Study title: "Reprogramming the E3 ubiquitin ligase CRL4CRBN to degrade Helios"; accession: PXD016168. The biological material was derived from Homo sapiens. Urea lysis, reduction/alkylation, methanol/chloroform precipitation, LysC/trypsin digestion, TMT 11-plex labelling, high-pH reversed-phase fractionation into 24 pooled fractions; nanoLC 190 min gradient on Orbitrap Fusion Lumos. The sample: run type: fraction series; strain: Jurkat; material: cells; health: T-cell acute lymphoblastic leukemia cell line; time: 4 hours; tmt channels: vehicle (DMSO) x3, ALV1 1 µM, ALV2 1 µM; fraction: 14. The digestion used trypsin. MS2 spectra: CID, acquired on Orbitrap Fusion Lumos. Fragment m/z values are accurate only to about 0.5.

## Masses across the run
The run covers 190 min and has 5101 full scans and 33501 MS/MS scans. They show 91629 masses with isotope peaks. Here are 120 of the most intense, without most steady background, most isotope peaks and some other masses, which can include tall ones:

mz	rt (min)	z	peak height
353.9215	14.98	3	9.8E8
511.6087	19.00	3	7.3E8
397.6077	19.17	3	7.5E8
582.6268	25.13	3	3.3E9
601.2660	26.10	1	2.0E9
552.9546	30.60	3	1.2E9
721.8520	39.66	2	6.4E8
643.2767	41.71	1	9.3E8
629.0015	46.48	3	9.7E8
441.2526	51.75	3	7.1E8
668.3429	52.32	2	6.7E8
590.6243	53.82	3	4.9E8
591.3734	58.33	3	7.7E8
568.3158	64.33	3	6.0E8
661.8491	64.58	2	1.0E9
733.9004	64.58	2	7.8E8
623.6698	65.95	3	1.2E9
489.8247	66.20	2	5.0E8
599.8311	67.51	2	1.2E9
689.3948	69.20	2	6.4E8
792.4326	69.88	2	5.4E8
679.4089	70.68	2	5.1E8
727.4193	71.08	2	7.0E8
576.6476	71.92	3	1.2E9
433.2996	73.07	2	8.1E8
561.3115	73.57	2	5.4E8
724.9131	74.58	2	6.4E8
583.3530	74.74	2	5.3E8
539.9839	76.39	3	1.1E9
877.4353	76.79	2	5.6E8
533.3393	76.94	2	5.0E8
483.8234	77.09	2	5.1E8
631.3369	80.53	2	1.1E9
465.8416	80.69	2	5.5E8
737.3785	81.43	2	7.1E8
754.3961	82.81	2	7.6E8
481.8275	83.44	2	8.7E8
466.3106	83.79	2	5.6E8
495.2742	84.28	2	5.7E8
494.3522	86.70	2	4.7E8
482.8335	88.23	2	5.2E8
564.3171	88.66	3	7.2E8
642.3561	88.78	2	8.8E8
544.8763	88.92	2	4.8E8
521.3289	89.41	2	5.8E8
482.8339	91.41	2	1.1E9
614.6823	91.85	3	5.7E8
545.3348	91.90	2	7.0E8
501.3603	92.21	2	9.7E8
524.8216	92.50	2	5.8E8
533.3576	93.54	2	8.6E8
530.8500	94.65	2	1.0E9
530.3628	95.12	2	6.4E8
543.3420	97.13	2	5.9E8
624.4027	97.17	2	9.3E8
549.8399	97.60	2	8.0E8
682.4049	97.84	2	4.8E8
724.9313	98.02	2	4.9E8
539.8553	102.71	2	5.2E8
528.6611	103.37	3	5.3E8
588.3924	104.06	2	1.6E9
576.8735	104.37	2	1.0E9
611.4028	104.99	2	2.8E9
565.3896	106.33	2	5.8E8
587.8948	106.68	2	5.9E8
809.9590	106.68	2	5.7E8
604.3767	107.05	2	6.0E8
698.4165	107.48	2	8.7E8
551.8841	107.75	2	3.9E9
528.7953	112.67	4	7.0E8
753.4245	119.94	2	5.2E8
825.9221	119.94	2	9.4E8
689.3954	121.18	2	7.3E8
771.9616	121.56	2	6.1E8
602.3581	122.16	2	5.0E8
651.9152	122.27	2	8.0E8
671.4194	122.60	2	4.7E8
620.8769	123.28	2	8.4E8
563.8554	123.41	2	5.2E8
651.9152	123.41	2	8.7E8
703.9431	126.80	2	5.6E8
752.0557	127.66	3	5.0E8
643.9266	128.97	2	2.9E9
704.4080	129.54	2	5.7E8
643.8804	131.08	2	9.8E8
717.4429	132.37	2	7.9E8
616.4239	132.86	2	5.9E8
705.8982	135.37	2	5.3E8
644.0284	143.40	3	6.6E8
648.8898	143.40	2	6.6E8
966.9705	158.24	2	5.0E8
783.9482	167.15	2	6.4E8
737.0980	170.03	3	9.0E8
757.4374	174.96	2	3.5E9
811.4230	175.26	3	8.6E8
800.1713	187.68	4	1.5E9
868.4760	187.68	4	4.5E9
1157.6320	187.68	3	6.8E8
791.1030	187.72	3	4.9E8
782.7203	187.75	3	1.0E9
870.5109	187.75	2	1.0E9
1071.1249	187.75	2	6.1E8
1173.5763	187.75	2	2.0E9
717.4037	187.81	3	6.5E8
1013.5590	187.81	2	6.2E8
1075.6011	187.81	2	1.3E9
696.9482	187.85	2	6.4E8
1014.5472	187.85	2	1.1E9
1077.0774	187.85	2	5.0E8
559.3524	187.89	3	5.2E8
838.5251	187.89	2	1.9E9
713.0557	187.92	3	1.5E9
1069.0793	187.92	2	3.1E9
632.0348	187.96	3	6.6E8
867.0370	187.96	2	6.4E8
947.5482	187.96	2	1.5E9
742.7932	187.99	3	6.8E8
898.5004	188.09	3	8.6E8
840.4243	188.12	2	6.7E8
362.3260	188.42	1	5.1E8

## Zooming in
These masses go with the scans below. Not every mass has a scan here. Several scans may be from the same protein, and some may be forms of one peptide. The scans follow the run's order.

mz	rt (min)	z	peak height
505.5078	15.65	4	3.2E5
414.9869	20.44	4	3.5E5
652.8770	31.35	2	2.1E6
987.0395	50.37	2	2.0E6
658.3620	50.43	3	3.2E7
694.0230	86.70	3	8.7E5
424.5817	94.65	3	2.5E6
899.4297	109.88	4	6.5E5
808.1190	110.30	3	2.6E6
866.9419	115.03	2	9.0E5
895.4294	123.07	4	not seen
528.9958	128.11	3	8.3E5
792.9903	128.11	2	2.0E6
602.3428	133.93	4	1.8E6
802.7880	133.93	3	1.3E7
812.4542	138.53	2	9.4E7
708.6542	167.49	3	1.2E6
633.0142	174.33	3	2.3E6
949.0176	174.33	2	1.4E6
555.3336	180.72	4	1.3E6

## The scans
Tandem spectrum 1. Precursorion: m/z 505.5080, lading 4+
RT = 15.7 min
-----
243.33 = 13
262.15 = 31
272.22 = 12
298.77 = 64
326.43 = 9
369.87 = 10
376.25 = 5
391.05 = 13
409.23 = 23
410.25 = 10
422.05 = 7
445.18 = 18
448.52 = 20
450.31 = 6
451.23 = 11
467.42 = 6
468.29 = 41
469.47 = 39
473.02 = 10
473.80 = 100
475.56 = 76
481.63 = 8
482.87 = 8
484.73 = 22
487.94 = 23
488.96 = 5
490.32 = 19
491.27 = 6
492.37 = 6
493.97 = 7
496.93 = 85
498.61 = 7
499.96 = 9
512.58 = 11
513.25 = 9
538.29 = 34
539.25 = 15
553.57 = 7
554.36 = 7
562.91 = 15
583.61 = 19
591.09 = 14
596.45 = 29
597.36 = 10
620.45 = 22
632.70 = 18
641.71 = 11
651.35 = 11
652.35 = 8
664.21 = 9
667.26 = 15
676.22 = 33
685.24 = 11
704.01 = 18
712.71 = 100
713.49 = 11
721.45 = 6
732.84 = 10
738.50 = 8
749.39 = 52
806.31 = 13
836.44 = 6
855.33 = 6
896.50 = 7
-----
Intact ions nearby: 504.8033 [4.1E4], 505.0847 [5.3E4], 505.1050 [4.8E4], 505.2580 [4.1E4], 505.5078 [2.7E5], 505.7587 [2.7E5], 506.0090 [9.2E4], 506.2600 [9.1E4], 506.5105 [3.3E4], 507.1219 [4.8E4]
ID: (+229.16)-THQPSDEVGTSIEHPR
ID confidence: confident, 99%
Protein: Ribonucleases P/MRP protein subunit POP1 (POP1, Q99575)
Matched peaks: 272.22 -> y2 | 409.23 -> y3 | 538.29 -> y4 | 651.35 -> y5 | 326.43 -> y5++ | 738.50 -> y6 | 896.50 -> y8 | 498.61 -> y9++ | 620.45 -> y11++ | 664.21 -> y12++ | 712.71 -> y13++ | 475.56 -> y13+++ | 468.29 -> b2 | 596.45 -> b3 | 298.77 -> b3++ | 591.09 -> b9++ | 641.71 -> b10++ | 685.24 -> b11++ | 806.31 -> b13++ | 721.45 -> y6-NH3 | 450.31 -> b2-H2O | 448.52 -> b6++ or y8++ | 539.25 -> y4 isotope | 597.36 -> b3 isotope

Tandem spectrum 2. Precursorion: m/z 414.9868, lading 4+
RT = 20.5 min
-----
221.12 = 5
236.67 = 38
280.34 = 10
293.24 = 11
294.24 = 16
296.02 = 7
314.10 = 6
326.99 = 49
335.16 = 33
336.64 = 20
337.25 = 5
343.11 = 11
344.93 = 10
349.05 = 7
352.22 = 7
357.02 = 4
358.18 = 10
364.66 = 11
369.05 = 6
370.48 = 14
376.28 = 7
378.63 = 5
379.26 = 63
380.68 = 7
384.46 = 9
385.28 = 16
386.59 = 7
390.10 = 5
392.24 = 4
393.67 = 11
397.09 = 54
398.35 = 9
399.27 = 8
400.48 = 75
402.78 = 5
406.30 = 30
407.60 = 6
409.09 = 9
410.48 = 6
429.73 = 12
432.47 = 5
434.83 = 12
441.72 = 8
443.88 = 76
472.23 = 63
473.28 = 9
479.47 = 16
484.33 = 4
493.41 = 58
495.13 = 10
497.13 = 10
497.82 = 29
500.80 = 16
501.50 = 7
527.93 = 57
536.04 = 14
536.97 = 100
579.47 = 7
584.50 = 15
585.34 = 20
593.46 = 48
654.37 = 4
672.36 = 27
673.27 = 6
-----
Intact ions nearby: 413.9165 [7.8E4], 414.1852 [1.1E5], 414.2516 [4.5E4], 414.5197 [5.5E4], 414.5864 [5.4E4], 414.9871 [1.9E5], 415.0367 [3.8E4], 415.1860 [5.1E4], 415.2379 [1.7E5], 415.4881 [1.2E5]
ID: (+229.16)-K(+229.16)PDSVSLHC(+57.02)R
ID confidence: confident, 99%
Protein: Ribonucleases P/MRP protein subunit POP1 (POP1, Q99575)
Matched peaks: 335.16 -> y2 | 472.23 -> y3 | 236.67 -> y3++ | 585.34 -> y4 | 293.24 -> y4++ | 672.36 -> y5 | 336.64 -> y5++ | 429.73 -> y7++ | 536.04 -> y9++ | 294.24 -> b1++ | 400.48 -> b3++ | 443.88 -> b4++ | 493.41 -> b5++ | 536.97 -> b6++ | 593.46 -> b7++ | 584.50 -> b7-H2O++ | 473.28 -> y3 isotope | 673.27 -> y5 isotope

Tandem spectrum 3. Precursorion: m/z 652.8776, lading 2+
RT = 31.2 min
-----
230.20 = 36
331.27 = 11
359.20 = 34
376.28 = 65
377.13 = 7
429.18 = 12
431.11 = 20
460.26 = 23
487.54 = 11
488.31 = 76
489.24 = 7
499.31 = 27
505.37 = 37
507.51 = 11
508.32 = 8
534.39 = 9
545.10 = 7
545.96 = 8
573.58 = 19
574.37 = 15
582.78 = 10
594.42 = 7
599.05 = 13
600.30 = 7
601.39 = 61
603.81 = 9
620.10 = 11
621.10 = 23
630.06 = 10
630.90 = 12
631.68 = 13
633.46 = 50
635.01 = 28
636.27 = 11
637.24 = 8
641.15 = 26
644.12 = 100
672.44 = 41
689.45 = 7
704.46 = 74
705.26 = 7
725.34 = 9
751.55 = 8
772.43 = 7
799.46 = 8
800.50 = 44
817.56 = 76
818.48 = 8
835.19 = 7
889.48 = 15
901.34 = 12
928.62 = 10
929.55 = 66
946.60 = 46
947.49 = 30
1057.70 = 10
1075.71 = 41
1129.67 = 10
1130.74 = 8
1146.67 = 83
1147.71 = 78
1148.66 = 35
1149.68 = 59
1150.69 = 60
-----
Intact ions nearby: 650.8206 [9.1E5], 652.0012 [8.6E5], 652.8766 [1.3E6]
ID: (+229.16)-EELAQEK(+229.16)
ID confidence: confident, 99%
Protein: Bromodomain-containing protein 3 (BRD3, Q15059)
Matched peaks: 376.28 -> y1 | 505.37 -> y2 | 633.46 -> y3 | 704.46 -> y4 | 817.56 -> y5 | 946.60 -> y6 | 359.20 -> b1 | 488.31 -> b2 | 601.39 -> b3 | 672.44 -> b4 | 800.50 -> b5 | 929.55 -> b6 | 799.46 -> y5-H2O | 928.62 -> y6-H2O | 331.27 -> a1 | 460.26 -> a2 | 772.43 -> a5 | 644.12 -> parent-H2O++ | 377.13 -> y1 isotope | 489.24 -> b2 isotope | 705.26 -> y4 isotope | 818.48 -> y5 isotope | 947.49 -> y6 isotope

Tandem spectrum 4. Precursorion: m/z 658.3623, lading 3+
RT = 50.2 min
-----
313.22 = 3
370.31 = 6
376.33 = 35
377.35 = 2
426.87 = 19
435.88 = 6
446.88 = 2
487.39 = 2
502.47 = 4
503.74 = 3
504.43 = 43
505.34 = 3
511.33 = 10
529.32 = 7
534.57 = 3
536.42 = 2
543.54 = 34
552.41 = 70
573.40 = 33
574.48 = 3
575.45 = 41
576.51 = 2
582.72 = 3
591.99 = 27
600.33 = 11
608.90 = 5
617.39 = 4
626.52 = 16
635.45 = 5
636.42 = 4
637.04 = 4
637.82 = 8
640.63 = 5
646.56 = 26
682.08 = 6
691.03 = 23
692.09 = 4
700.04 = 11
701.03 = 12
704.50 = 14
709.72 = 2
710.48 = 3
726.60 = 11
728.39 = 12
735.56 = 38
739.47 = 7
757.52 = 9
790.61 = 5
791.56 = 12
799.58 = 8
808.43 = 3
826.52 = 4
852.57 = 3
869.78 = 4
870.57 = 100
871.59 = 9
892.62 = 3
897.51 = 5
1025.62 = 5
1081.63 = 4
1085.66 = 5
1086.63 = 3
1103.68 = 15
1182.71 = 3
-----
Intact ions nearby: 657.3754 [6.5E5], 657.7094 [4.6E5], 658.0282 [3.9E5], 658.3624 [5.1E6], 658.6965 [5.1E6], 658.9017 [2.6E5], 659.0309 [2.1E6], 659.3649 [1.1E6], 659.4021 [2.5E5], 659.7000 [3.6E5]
ID: (+229.16)-GSQAPSLPNTSEAQK(+229.16)
ID confidence: confident, 99%
Protein: Probable ATP-dependent RNA helicase DDX10 (DDX10, Q13206)
Matched peaks: 376.33 -> y1 | 504.43 -> y2 | 575.45 -> y3 | 704.50 -> y4 | 791.56 -> y5 | 892.62 -> y6 | 446.88 -> y6++ | 1103.68 -> y8 | 552.41 -> y8++ | 608.90 -> y9++ | 701.03 -> y11++ | 502.47 -> b3 | 573.40 -> b4 | 757.52 -> b6 | 870.57 -> b7 | 435.88 -> b7++ | 1081.63 -> b9 | 1182.71 -> b10 | 591.99 -> b10++ | 635.45 -> b11++ | 700.04 -> b12++ | 735.56 -> b13++ | 799.58 -> b14++ | 487.39 -> y2-NH3 | 1085.66 -> y8-H2O | 543.54 -> y8-H2O++ | 739.47 -> b6-H2O | 852.57 -> b7-H2O | 426.87 -> b7-H2O++ | 626.52 -> b11-H2O++ | 691.03 -> b12-H2O++ | 726.60 -> b13-H2O++ | 377.35 -> y1 isotope | 505.34 -> y2 isotope | 574.48 -> b4 isotope | 576.51 -> y3 isotope | 871.59 -> b7 isotope

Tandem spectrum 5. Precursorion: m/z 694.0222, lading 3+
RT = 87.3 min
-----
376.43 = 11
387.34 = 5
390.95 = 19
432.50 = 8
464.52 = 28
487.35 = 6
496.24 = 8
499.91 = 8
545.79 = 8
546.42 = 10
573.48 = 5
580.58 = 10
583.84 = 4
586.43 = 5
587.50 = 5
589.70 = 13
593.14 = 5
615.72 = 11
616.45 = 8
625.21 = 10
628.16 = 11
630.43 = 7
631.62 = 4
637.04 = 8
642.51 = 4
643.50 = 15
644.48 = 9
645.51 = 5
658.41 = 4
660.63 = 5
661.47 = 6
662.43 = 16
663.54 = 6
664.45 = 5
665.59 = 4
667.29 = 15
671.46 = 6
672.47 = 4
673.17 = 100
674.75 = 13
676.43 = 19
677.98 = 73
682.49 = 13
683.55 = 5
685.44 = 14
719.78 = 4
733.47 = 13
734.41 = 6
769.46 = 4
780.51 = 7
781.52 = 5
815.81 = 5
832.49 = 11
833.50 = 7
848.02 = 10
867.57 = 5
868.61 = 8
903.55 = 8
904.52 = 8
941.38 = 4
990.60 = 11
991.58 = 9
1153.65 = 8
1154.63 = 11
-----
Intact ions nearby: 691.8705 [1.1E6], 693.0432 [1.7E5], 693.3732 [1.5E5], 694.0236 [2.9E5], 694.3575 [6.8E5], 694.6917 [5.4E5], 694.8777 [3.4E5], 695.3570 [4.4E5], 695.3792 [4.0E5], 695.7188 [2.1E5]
ID: (+229.16)-VSNLHM(+15.99)YSAVC(+57.02)ADVIR
ID confidence: confident, 99%
Protein: Translation initiation factor eIF2B subunit epsilon (EIF2B5, Q13144)
Matched peaks: 387.34 -> y3 | 573.48 -> y5 | 733.47 -> y6 | 832.49 -> y7 | 903.55 -> y8 | 990.60 -> y9 | 1153.65 -> y10 | 643.50 -> b4 | 780.51 -> b5 | 390.95 -> b5++ | 464.52 -> b6++ | 545.79 -> b7++ | 589.70 -> b8++ | 625.21 -> b9++ | 674.75 -> b10++ | 580.58 -> b8-H2O++ | 734.41 -> y6 isotope | 833.50 -> y7 isotope

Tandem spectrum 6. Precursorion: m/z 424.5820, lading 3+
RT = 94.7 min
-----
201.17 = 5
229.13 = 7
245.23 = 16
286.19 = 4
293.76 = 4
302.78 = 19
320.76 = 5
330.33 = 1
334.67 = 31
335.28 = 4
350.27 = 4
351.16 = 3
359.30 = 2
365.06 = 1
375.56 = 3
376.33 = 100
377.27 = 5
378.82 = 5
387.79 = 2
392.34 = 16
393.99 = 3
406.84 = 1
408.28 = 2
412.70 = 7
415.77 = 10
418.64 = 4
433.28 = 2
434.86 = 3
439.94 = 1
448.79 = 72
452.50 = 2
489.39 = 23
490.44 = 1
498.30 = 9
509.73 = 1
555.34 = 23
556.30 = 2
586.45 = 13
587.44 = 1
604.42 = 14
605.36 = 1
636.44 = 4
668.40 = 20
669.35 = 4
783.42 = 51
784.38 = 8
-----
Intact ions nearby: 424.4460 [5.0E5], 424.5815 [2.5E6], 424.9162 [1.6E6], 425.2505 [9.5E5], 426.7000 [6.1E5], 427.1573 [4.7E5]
ID: HNVFGLDLK(+229.16)
ID confidence: confident, 99%
Protein: Probable ATP-dependent RNA helicase DDX10 (DDX10, Q13206)
Matched peaks: 376.33 -> y1 | 489.39 -> y2 | 245.23 -> y2++ | 604.42 -> y3 | 302.78 -> y3++ | 387.79 -> y5++ | 498.30 -> b4 | 555.34 -> b5 | 668.40 -> b6 | 334.67 -> b6++ | 783.42 -> b7 | 392.34 -> b7++ | 448.79 -> b8++ | 586.45 -> y3-H2O | 350.27 -> y4-H2O++ | 378.82 -> y5-H2O++ | 377.27 -> y1 isotope | 490.44 -> y2 isotope | 556.30 -> b5 isotope | 587.44 -> y3-H2O isotope | 605.36 -> y3 isotope | 669.35 -> b6 isotope | 784.38 -> b7 isotope

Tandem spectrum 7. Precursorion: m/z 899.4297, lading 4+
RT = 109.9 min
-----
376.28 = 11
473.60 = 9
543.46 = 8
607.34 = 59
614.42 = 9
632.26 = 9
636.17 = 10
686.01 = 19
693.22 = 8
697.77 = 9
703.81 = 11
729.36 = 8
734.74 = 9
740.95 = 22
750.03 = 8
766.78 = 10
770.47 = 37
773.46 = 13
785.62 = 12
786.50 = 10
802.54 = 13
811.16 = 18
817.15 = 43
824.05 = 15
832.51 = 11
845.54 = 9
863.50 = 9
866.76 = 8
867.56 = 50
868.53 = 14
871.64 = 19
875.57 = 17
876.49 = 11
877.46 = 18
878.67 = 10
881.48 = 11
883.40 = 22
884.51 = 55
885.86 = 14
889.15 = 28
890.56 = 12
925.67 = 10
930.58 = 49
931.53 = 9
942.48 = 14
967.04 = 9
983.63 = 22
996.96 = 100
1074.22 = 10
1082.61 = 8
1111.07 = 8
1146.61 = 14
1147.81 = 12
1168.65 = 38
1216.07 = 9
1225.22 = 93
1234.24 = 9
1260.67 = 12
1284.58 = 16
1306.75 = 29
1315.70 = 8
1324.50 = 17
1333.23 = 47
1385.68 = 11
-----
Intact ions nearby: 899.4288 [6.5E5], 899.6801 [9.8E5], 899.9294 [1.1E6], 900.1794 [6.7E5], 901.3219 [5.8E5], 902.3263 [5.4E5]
ID: (+229.16)-SPISTSQPTNQSM(+15.99)DDTREDIYVNYPTFSR
ID confidence: probable, 90%
Protein: CD226 antigen (CD226, Q15762)
Matched peaks: 607.34 -> y5 | 770.47 -> y6 | 884.51 -> y7 | 983.63 -> y8 | 1146.61 -> y9 | 1234.24 -> y20++ | 1284.58 -> y21++ | 1333.23 -> y22++ | 614.42 -> b4 | 802.54 -> b6 | 930.58 -> b7 | 1111.07 -> b18++ | 1168.65 -> b19++ | 1225.22 -> b20++ | 1306.75 -> b21++ | 931.53 -> b7 isotope | 1147.81 -> y9 isotope

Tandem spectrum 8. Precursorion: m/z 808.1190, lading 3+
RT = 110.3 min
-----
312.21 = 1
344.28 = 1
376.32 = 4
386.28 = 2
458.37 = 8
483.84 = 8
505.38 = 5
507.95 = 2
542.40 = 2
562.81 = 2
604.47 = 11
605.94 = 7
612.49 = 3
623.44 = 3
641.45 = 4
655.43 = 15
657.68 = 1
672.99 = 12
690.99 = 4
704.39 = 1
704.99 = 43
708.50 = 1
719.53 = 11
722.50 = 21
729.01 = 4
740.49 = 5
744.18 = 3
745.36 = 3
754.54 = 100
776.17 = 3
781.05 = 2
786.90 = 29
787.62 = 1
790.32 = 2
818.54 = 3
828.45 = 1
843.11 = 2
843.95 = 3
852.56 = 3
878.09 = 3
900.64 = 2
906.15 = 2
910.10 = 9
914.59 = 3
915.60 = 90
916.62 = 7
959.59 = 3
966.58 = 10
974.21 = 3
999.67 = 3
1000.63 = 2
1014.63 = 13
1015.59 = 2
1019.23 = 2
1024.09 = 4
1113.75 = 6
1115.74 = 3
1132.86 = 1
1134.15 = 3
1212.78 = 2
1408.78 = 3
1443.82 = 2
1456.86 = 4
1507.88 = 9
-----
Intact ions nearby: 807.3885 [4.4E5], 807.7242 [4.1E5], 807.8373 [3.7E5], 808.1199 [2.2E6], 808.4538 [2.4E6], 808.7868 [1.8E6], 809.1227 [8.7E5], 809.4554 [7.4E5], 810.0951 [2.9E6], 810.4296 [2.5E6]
ID: (+229.16)-RPEGPAEPM(+15.99)VVVPVDVEK(+229.16)
ID confidence: confident, 99%
Protein: Protein-tyrosine kinase 2-beta (PTK2B, Q14289)
Matched peaks: 376.32 -> y1 | 505.38 -> y2 | 604.47 -> y3 | 719.53 -> y4 | 818.54 -> y5 | 915.60 -> y6 | 458.37 -> y6++ | 1014.63 -> y7 | 507.95 -> y7++ | 1113.75 -> y8 | 1212.78 -> y9 | 1456.86 -> y11 | 729.01 -> y11++ | 906.15 -> y15++ | 386.28 -> b1 | 612.49 -> b3 | 966.58 -> b7 | 483.84 -> b7++ | 605.94 -> b9++ | 655.43 -> b10++ | 1408.78 -> b11 | 704.99 -> b11++ | 1507.88 -> b12 | 754.54 -> b12++ | 852.56 -> b14++ | 910.10 -> b15++ | 959.59 -> b16++ | 1024.09 -> b17++ | 641.45 -> a4 | 916.62 -> y6 isotope | 1015.59 -> y7 isotope

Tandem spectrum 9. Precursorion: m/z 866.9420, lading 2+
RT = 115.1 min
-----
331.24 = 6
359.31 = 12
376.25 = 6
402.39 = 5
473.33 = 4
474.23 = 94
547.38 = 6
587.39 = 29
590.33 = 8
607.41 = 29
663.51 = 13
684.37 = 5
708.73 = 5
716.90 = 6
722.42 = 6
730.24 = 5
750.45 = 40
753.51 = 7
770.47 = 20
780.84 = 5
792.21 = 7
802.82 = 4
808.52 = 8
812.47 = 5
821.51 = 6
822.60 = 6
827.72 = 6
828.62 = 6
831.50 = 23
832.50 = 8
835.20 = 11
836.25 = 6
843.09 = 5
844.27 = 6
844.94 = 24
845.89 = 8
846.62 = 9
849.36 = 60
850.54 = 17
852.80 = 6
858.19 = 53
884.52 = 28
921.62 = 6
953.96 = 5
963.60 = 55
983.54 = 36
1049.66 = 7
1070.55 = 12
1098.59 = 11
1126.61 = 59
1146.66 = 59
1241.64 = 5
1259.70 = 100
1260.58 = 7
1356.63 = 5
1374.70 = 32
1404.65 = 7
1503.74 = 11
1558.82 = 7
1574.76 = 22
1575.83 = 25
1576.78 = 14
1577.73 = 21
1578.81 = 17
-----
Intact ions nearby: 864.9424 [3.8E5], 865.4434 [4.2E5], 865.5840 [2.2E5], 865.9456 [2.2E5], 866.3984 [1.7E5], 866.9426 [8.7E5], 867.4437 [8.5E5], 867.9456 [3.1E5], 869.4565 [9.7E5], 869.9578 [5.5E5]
Relative to scan 7, this peptide measures about 1861.82 Da lighter. Shared peaks include that scan's y5, y6, y7, y8 and y9.
ID: (+229.16)-EDIYVNYPTFSR
ID confidence: confident, 99%
Protein: CD226 antigen (CD226, Q15762)
Matched peaks: 607.41 -> y5 | 770.47 -> y6 | 884.52 -> y7 | 983.54 -> y8 | 1146.66 -> y9 | 1259.70 -> y10 | 1374.70 -> y11 | 359.31 -> b1 | 474.23 -> b2 | 587.39 -> b3 | 750.45 -> b4 | 849.36 -> b5 | 963.60 -> b6 | 1126.61 -> b7 | 1558.82 -> b11 | 590.33 -> y5-NH3 | 753.51 -> y6-NH3 | 1241.64 -> y10-H2O | 1356.63 -> y11-H2O | 831.50 -> b5-H2O | 331.24 -> a1 | 722.42 -> a4 | 821.51 -> a5 | 1098.59 -> a7 | 858.19 -> parent-H2O++ | 850.54 -> b5 isotope | 1260.58 -> y10 isotope

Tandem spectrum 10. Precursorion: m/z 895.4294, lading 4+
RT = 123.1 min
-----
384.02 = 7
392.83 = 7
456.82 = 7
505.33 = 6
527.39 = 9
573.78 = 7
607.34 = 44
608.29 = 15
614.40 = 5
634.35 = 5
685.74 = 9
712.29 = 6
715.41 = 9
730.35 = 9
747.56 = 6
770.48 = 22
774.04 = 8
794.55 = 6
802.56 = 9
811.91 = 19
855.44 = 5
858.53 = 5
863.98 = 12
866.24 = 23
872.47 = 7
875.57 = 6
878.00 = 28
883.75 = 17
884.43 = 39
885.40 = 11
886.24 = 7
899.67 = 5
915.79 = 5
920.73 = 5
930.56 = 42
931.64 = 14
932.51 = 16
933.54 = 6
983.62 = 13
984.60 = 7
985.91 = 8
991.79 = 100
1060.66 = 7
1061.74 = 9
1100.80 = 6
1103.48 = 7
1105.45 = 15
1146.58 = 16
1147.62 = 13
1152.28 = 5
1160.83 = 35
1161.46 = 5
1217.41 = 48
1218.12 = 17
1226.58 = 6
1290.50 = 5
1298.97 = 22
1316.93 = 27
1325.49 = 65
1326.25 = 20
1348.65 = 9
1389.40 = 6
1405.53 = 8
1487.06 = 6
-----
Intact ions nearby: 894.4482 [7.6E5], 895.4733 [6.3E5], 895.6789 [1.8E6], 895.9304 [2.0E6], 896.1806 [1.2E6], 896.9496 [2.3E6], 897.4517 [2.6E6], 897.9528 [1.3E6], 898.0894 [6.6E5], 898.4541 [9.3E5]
Against scan 7, the neutral mass is about 16.00 Da lighter. Recurring here: scan 7's b4, b6, b7, y5, y6, y7, y8 and y9. Moved by the same mass, divided by the ion's charge: scan 7's b19++ to 1160.83, b20++ to 1217.41, b21++ to 1298.97, y22++ to 1325.49.
ID: (+229.16)-SPISTSQPTNQSMDDTREDIYVNYPTFSR
ID confidence: confident, 99%
Protein: CD226 antigen (CD226, Q15762)
Matched peaks: 607.34 -> y5 | 770.48 -> y6 | 884.43 -> y7 | 983.62 -> y8 | 1146.58 -> y9 | 573.78 -> y9++ | 1061.74 -> y17++ | 1105.45 -> y18++ | 1325.49 -> y22++ | 883.75 -> y22+++ | 1389.40 -> y23++ | 527.39 -> b3 | 614.40 -> b4 | 715.41 -> b5 | 802.56 -> b6 | 930.56 -> b7 | 1160.83 -> b19++ | 1217.41 -> b20++ | 1298.97 -> b21++ | 608.29 -> y5 isotope | 885.40 -> y7 isotope | 931.64 -> b7 isotope | 984.60 -> y8 isotope | 1147.62 -> y9 isotope

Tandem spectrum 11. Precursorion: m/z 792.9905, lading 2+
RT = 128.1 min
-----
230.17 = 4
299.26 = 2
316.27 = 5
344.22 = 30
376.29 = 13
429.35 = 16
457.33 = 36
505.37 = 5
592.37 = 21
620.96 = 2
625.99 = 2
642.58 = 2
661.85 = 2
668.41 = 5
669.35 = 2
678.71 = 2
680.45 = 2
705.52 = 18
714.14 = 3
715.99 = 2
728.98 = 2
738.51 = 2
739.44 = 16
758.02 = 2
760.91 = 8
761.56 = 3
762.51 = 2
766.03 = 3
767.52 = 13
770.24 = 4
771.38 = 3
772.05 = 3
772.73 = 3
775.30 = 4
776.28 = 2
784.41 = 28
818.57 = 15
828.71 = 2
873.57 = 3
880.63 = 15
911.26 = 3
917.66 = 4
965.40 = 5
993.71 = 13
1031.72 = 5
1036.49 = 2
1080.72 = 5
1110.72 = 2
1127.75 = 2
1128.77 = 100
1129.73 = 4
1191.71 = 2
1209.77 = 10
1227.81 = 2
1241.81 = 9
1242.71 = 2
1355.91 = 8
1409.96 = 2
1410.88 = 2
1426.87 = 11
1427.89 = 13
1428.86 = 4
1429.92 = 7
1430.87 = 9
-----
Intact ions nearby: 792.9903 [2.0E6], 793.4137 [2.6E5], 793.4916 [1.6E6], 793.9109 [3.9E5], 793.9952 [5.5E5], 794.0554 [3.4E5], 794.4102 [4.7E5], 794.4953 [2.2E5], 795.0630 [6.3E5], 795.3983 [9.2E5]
ID: (+229.16)-NLPNVIISEK(+229.16)
ID confidence: confident, 99%
Protein: U3 small nucleolar RNA-associated protein 14 homolog C (UTP14C, Q5TAP6)
Matched peaks: 376.29 -> y1 | 505.37 -> y2 | 592.37 -> y3 | 705.52 -> y4 | 818.57 -> y5 | 917.66 -> y6 | 1031.72 -> y7 | 1128.77 -> y8 | 1241.81 -> y9 | 344.22 -> b1 | 457.33 -> b2 | 668.41 -> b4 | 767.52 -> b5 | 880.63 -> b6 | 993.71 -> b7 | 1080.72 -> b8 | 1209.77 -> b9 | 1110.72 -> y8-H2O | 1191.71 -> b9-H2O | 316.27 -> a1 | 429.35 -> a2 | 739.44 -> a5 | 669.35 -> b4 isotope | 1129.73 -> y8 isotope | 1242.71 -> y9 isotope

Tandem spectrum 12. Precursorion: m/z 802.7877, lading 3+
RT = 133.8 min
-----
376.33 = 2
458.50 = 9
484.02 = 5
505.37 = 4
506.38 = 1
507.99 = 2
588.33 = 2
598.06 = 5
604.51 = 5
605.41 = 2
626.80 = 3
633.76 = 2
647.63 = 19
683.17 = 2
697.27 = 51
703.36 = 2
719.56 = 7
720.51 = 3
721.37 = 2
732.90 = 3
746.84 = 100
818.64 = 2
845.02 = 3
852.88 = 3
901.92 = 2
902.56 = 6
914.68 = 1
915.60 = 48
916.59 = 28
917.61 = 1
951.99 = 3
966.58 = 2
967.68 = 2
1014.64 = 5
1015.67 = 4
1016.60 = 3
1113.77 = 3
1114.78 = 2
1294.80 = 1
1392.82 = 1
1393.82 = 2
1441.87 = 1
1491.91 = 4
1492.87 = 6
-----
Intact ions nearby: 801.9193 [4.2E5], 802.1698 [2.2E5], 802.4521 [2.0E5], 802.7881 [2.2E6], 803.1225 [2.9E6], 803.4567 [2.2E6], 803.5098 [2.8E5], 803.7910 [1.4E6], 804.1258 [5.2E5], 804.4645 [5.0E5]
Relative to scan 8, the neutral mass is about 15.99 Da lighter. The peaks in common include that scan's y3, y4, y5, y6, y6++, y7, y7++ and y8. Moved by the same mass, divided by the ion's charge: scan 8's b10++ to 647.63, b11 to 1392.82, b11++ to 697.27, b12 to 1491.91, b12++ to 746.84.
ID: (+229.16)-RPEGPAEPMVVVPVDVEK(+229.16)
ID confidence: confident, 99%
Protein: Protein-tyrosine kinase 2-beta (PTK2B, Q14289)
Matched peaks: 376.33 -> y1 | 505.37 -> y2 | 604.51 -> y3 | 719.56 -> y4 | 818.64 -> y5 | 915.60 -> y6 | 458.50 -> y6++ | 1014.64 -> y7 | 507.99 -> y7++ | 1113.77 -> y8 | 966.58 -> b7 | 484.02 -> b7++ | 647.63 -> b10++ | 1392.82 -> b11 | 697.27 -> b11++ | 1491.91 -> b12 | 746.84 -> b12++ | 506.38 -> y2 isotope | 605.41 -> y3 isotope | 720.51 -> y4 isotope | 916.59 -> y6 isotope | 967.68 -> b7 isotope | 1114.78 -> y8 isotope

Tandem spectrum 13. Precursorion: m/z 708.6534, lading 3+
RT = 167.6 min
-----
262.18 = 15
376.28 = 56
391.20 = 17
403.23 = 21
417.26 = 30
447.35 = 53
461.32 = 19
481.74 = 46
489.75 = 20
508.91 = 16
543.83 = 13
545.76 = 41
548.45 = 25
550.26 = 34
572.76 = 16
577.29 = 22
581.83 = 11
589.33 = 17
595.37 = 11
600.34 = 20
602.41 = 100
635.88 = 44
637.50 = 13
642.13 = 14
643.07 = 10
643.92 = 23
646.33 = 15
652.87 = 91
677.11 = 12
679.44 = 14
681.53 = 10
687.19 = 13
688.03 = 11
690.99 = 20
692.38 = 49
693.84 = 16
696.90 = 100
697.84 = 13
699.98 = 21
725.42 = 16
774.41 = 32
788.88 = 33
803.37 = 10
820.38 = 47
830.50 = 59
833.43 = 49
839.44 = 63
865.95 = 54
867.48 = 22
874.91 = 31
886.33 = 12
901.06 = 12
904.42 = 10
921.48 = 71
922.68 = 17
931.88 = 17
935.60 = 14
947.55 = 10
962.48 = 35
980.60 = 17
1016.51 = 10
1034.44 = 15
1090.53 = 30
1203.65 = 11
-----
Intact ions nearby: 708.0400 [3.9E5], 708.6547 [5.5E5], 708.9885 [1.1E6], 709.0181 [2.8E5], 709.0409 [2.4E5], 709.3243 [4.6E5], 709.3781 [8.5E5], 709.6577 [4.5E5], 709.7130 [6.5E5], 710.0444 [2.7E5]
ID: (+229.16)-C(+57.02)C(+57.02)PWEQLTQDWESR
ID confidence: confident, 99%
Protein: Ribonucleases P/MRP protein subunit POP1 (POP1, Q99575)
Matched peaks: 262.18 -> y2 | 391.20 -> y3 | 577.29 -> y4 | 692.38 -> y5 | 820.38 -> y6 | 921.48 -> y7 | 461.32 -> y7++ | 1034.44 -> y8 | 581.83 -> y9++ | 646.33 -> y10++ | 550.26 -> b2 | 833.43 -> b4 | 962.48 -> b5 | 1090.53 -> b6 | 1203.65 -> b7 | 602.41 -> b7++ | 652.87 -> b8++ | 774.41 -> b10++ | 867.48 -> b11++ | 931.88 -> b12++ | 803.37 -> y6-NH3 | 904.42 -> y7-NH3 | 1016.51 -> y8-H2O | 508.91 -> y8-H2O++ | 637.50 -> y10-H2O++ | 643.92 -> b8-H2O++

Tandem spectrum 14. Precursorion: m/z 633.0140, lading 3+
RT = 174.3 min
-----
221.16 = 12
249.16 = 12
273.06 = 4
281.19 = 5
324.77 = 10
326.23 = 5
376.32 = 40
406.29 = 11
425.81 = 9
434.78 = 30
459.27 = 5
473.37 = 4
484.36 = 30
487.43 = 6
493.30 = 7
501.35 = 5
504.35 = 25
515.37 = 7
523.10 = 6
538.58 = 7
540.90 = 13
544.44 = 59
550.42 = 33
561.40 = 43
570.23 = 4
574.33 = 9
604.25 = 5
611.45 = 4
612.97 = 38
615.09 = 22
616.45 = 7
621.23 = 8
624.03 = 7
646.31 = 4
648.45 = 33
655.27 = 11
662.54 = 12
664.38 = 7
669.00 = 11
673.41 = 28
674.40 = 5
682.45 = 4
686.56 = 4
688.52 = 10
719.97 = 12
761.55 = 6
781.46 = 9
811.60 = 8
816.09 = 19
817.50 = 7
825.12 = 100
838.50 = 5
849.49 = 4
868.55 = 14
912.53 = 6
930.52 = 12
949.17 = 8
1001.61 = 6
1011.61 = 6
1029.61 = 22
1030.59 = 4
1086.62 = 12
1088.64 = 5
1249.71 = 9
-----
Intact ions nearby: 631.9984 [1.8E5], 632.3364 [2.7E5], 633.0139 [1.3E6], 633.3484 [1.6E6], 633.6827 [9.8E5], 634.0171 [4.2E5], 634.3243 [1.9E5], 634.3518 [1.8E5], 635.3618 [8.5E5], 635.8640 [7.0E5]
ID: TFPLDVGSIVGYSGQK(+229.16)
ID confidence: confident, 99%
Protein: Prolyl endopeptidase (PREP, P48147)
Matched peaks: 376.32 -> y1 | 504.35 -> y2 | 561.40 -> y3 | 281.19 -> y3++ | 648.45 -> y4 | 324.77 -> y4++ | 811.60 -> y5 | 406.29 -> y5++ | 868.55 -> y6 | 434.78 -> y6++ | 484.36 -> y7++ | 540.90 -> y8++ | 612.97 -> y10++ | 662.54 -> y11++ | 719.97 -> y12++ | 825.12 -> y14++ | 249.16 -> b2 | 459.27 -> b4 | 574.33 -> b5 | 673.41 -> b6 | 817.50 -> b8 | 930.52 -> b9 | 1029.61 -> b10 | 515.37 -> b10++ | 1086.62 -> b11 | 1249.71 -> b12 | 669.00 -> b13++ | 761.55 -> b15++ | 487.43 -> y2-NH3 | 816.09 -> y14-H2O++ | 912.53 -> b9-H2O | 1011.61 -> b10-H2O | 616.45 -> b12-H2O++ | 688.52 -> b14-H2O++ | 221.16 -> a2 | 674.40 -> b6 isotope | 1030.59 -> b10 isotope

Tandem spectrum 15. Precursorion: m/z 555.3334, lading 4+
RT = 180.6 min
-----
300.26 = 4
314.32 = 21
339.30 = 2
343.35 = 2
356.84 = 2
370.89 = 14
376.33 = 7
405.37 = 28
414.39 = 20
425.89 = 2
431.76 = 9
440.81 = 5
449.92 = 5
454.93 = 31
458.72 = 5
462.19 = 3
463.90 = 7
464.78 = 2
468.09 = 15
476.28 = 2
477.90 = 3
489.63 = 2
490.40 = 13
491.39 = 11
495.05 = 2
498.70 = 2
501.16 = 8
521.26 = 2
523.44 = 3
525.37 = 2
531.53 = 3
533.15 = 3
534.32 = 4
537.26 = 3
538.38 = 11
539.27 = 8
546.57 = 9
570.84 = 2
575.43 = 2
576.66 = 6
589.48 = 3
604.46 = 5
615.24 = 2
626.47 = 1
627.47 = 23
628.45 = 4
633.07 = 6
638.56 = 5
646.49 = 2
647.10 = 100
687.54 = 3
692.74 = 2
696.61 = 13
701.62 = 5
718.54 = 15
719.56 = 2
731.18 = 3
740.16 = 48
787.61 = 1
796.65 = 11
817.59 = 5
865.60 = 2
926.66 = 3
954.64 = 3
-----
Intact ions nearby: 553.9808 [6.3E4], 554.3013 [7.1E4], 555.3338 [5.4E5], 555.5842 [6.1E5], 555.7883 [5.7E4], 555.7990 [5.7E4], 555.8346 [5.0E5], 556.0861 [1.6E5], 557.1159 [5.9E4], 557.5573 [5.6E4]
ID: (+229.16)-IFHLSVPQIHVNLDK(+229.16)
ID confidence: confident, 99%
Protein: A-kinase anchor protein 11 (AKAP11, Q9UKA4)
Matched peaks: 376.33 -> y1 | 491.39 -> y2 | 604.46 -> y3 | 718.54 -> y4 | 817.59 -> y5 | 954.64 -> y6 | 534.32 -> y7++ | 647.10 -> y9++ | 431.76 -> y9+++ | 696.61 -> y10++ | 740.16 -> y11++ | 796.65 -> y12++ | 343.35 -> b1 | 490.40 -> b2 | 627.47 -> b3 | 314.32 -> b3++ | 370.89 -> b4++ | 414.39 -> b5++ | 926.66 -> b6 | 463.90 -> b6++ | 633.07 -> b9++ | 468.09 -> b10+++ | 454.93 -> b6-H2O++ | 628.45 -> b3 isotope | 719.56 -> y4 isotope

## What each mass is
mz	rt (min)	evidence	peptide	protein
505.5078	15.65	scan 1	(+229.16)-THQPSDEVGTSIEHPR	POP1
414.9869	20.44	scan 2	(+229.16)-K(+229.16)PDSVSLHC(+57.02)R	POP1
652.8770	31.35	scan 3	(+229.16)-EELAQEK(+229.16)	BRD3
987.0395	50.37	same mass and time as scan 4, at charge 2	(+229.16)-GSQAPSLPNTSEAQK(+229.16)	DDX10
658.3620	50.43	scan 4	(+229.16)-GSQAPSLPNTSEAQK(+229.16)	DDX10
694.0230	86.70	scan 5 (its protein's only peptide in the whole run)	(+229.16)-VSNLHM(+15.99)YSAVC(+57.02)ADVIR	EIF2B5 (rests on one peptide)
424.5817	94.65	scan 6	HNVFGLDLK(+229.16)	DDX10
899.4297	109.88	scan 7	(+229.16)-SPISTSQPTNQSM(+15.99)DDTREDIYVNYPTFSR	CD226
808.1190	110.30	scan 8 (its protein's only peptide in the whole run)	(+229.16)-RPEGPAEPM(+15.99)VVVPVDVEK(+229.16)	PTK2B (rests on one peptide)
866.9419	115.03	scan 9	(+229.16)-EDIYVNYPTFSR	CD226
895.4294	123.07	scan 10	(+229.16)-SPISTSQPTNQSMDDTREDIYVNYPTFSR	CD226
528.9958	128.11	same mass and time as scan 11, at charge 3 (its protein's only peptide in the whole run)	(+229.16)-NLPNVIISEK(+229.16)	UTP14C (rests on one peptide)
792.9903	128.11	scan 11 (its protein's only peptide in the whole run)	(+229.16)-NLPNVIISEK(+229.16)	UTP14C (rests on one peptide)
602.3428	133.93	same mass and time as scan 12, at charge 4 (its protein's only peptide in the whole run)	(+229.16)-RPEGPAEPMVVVPVDVEK(+229.16)	PTK2B (rests on one peptide)
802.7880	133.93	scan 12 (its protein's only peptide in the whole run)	(+229.16)-RPEGPAEPMVVVPVDVEK(+229.16)	PTK2B (rests on one peptide)
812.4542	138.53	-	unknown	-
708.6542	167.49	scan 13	(+229.16)-C(+57.02)C(+57.02)PWEQLTQDWESR	POP1
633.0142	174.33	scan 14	TFPLDVGSIVGYSGQK(+229.16)	PREP
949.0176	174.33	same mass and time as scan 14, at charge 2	TFPLDVGSIVGYSGQK(+229.16)	PREP
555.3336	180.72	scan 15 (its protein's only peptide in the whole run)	(+229.16)-IFHLSVPQIHVNLDK(+229.16)	AKAP11 (rests on one peptide)

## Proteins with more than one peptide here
- Scans 1, 2 and 13: 3 peptides of Ribonucleases P/MRP protein subunit POP1 (POP1, Q99575). These scans cover residues 473-482, 705-718 and 752-767 of its 1024 residues.
- Scans 4 and 6: 2 peptides of Probable ATP-dependent RNA helicase DDX10 (DDX10, Q13206). These scans cover residues 601-615 and 641-649 of its 875 residues.
- Scans 7, 9 and 10: 2 peptides of CD226 antigen (CD226, Q15762). These scans cover residues 302-330 of its 336 residues.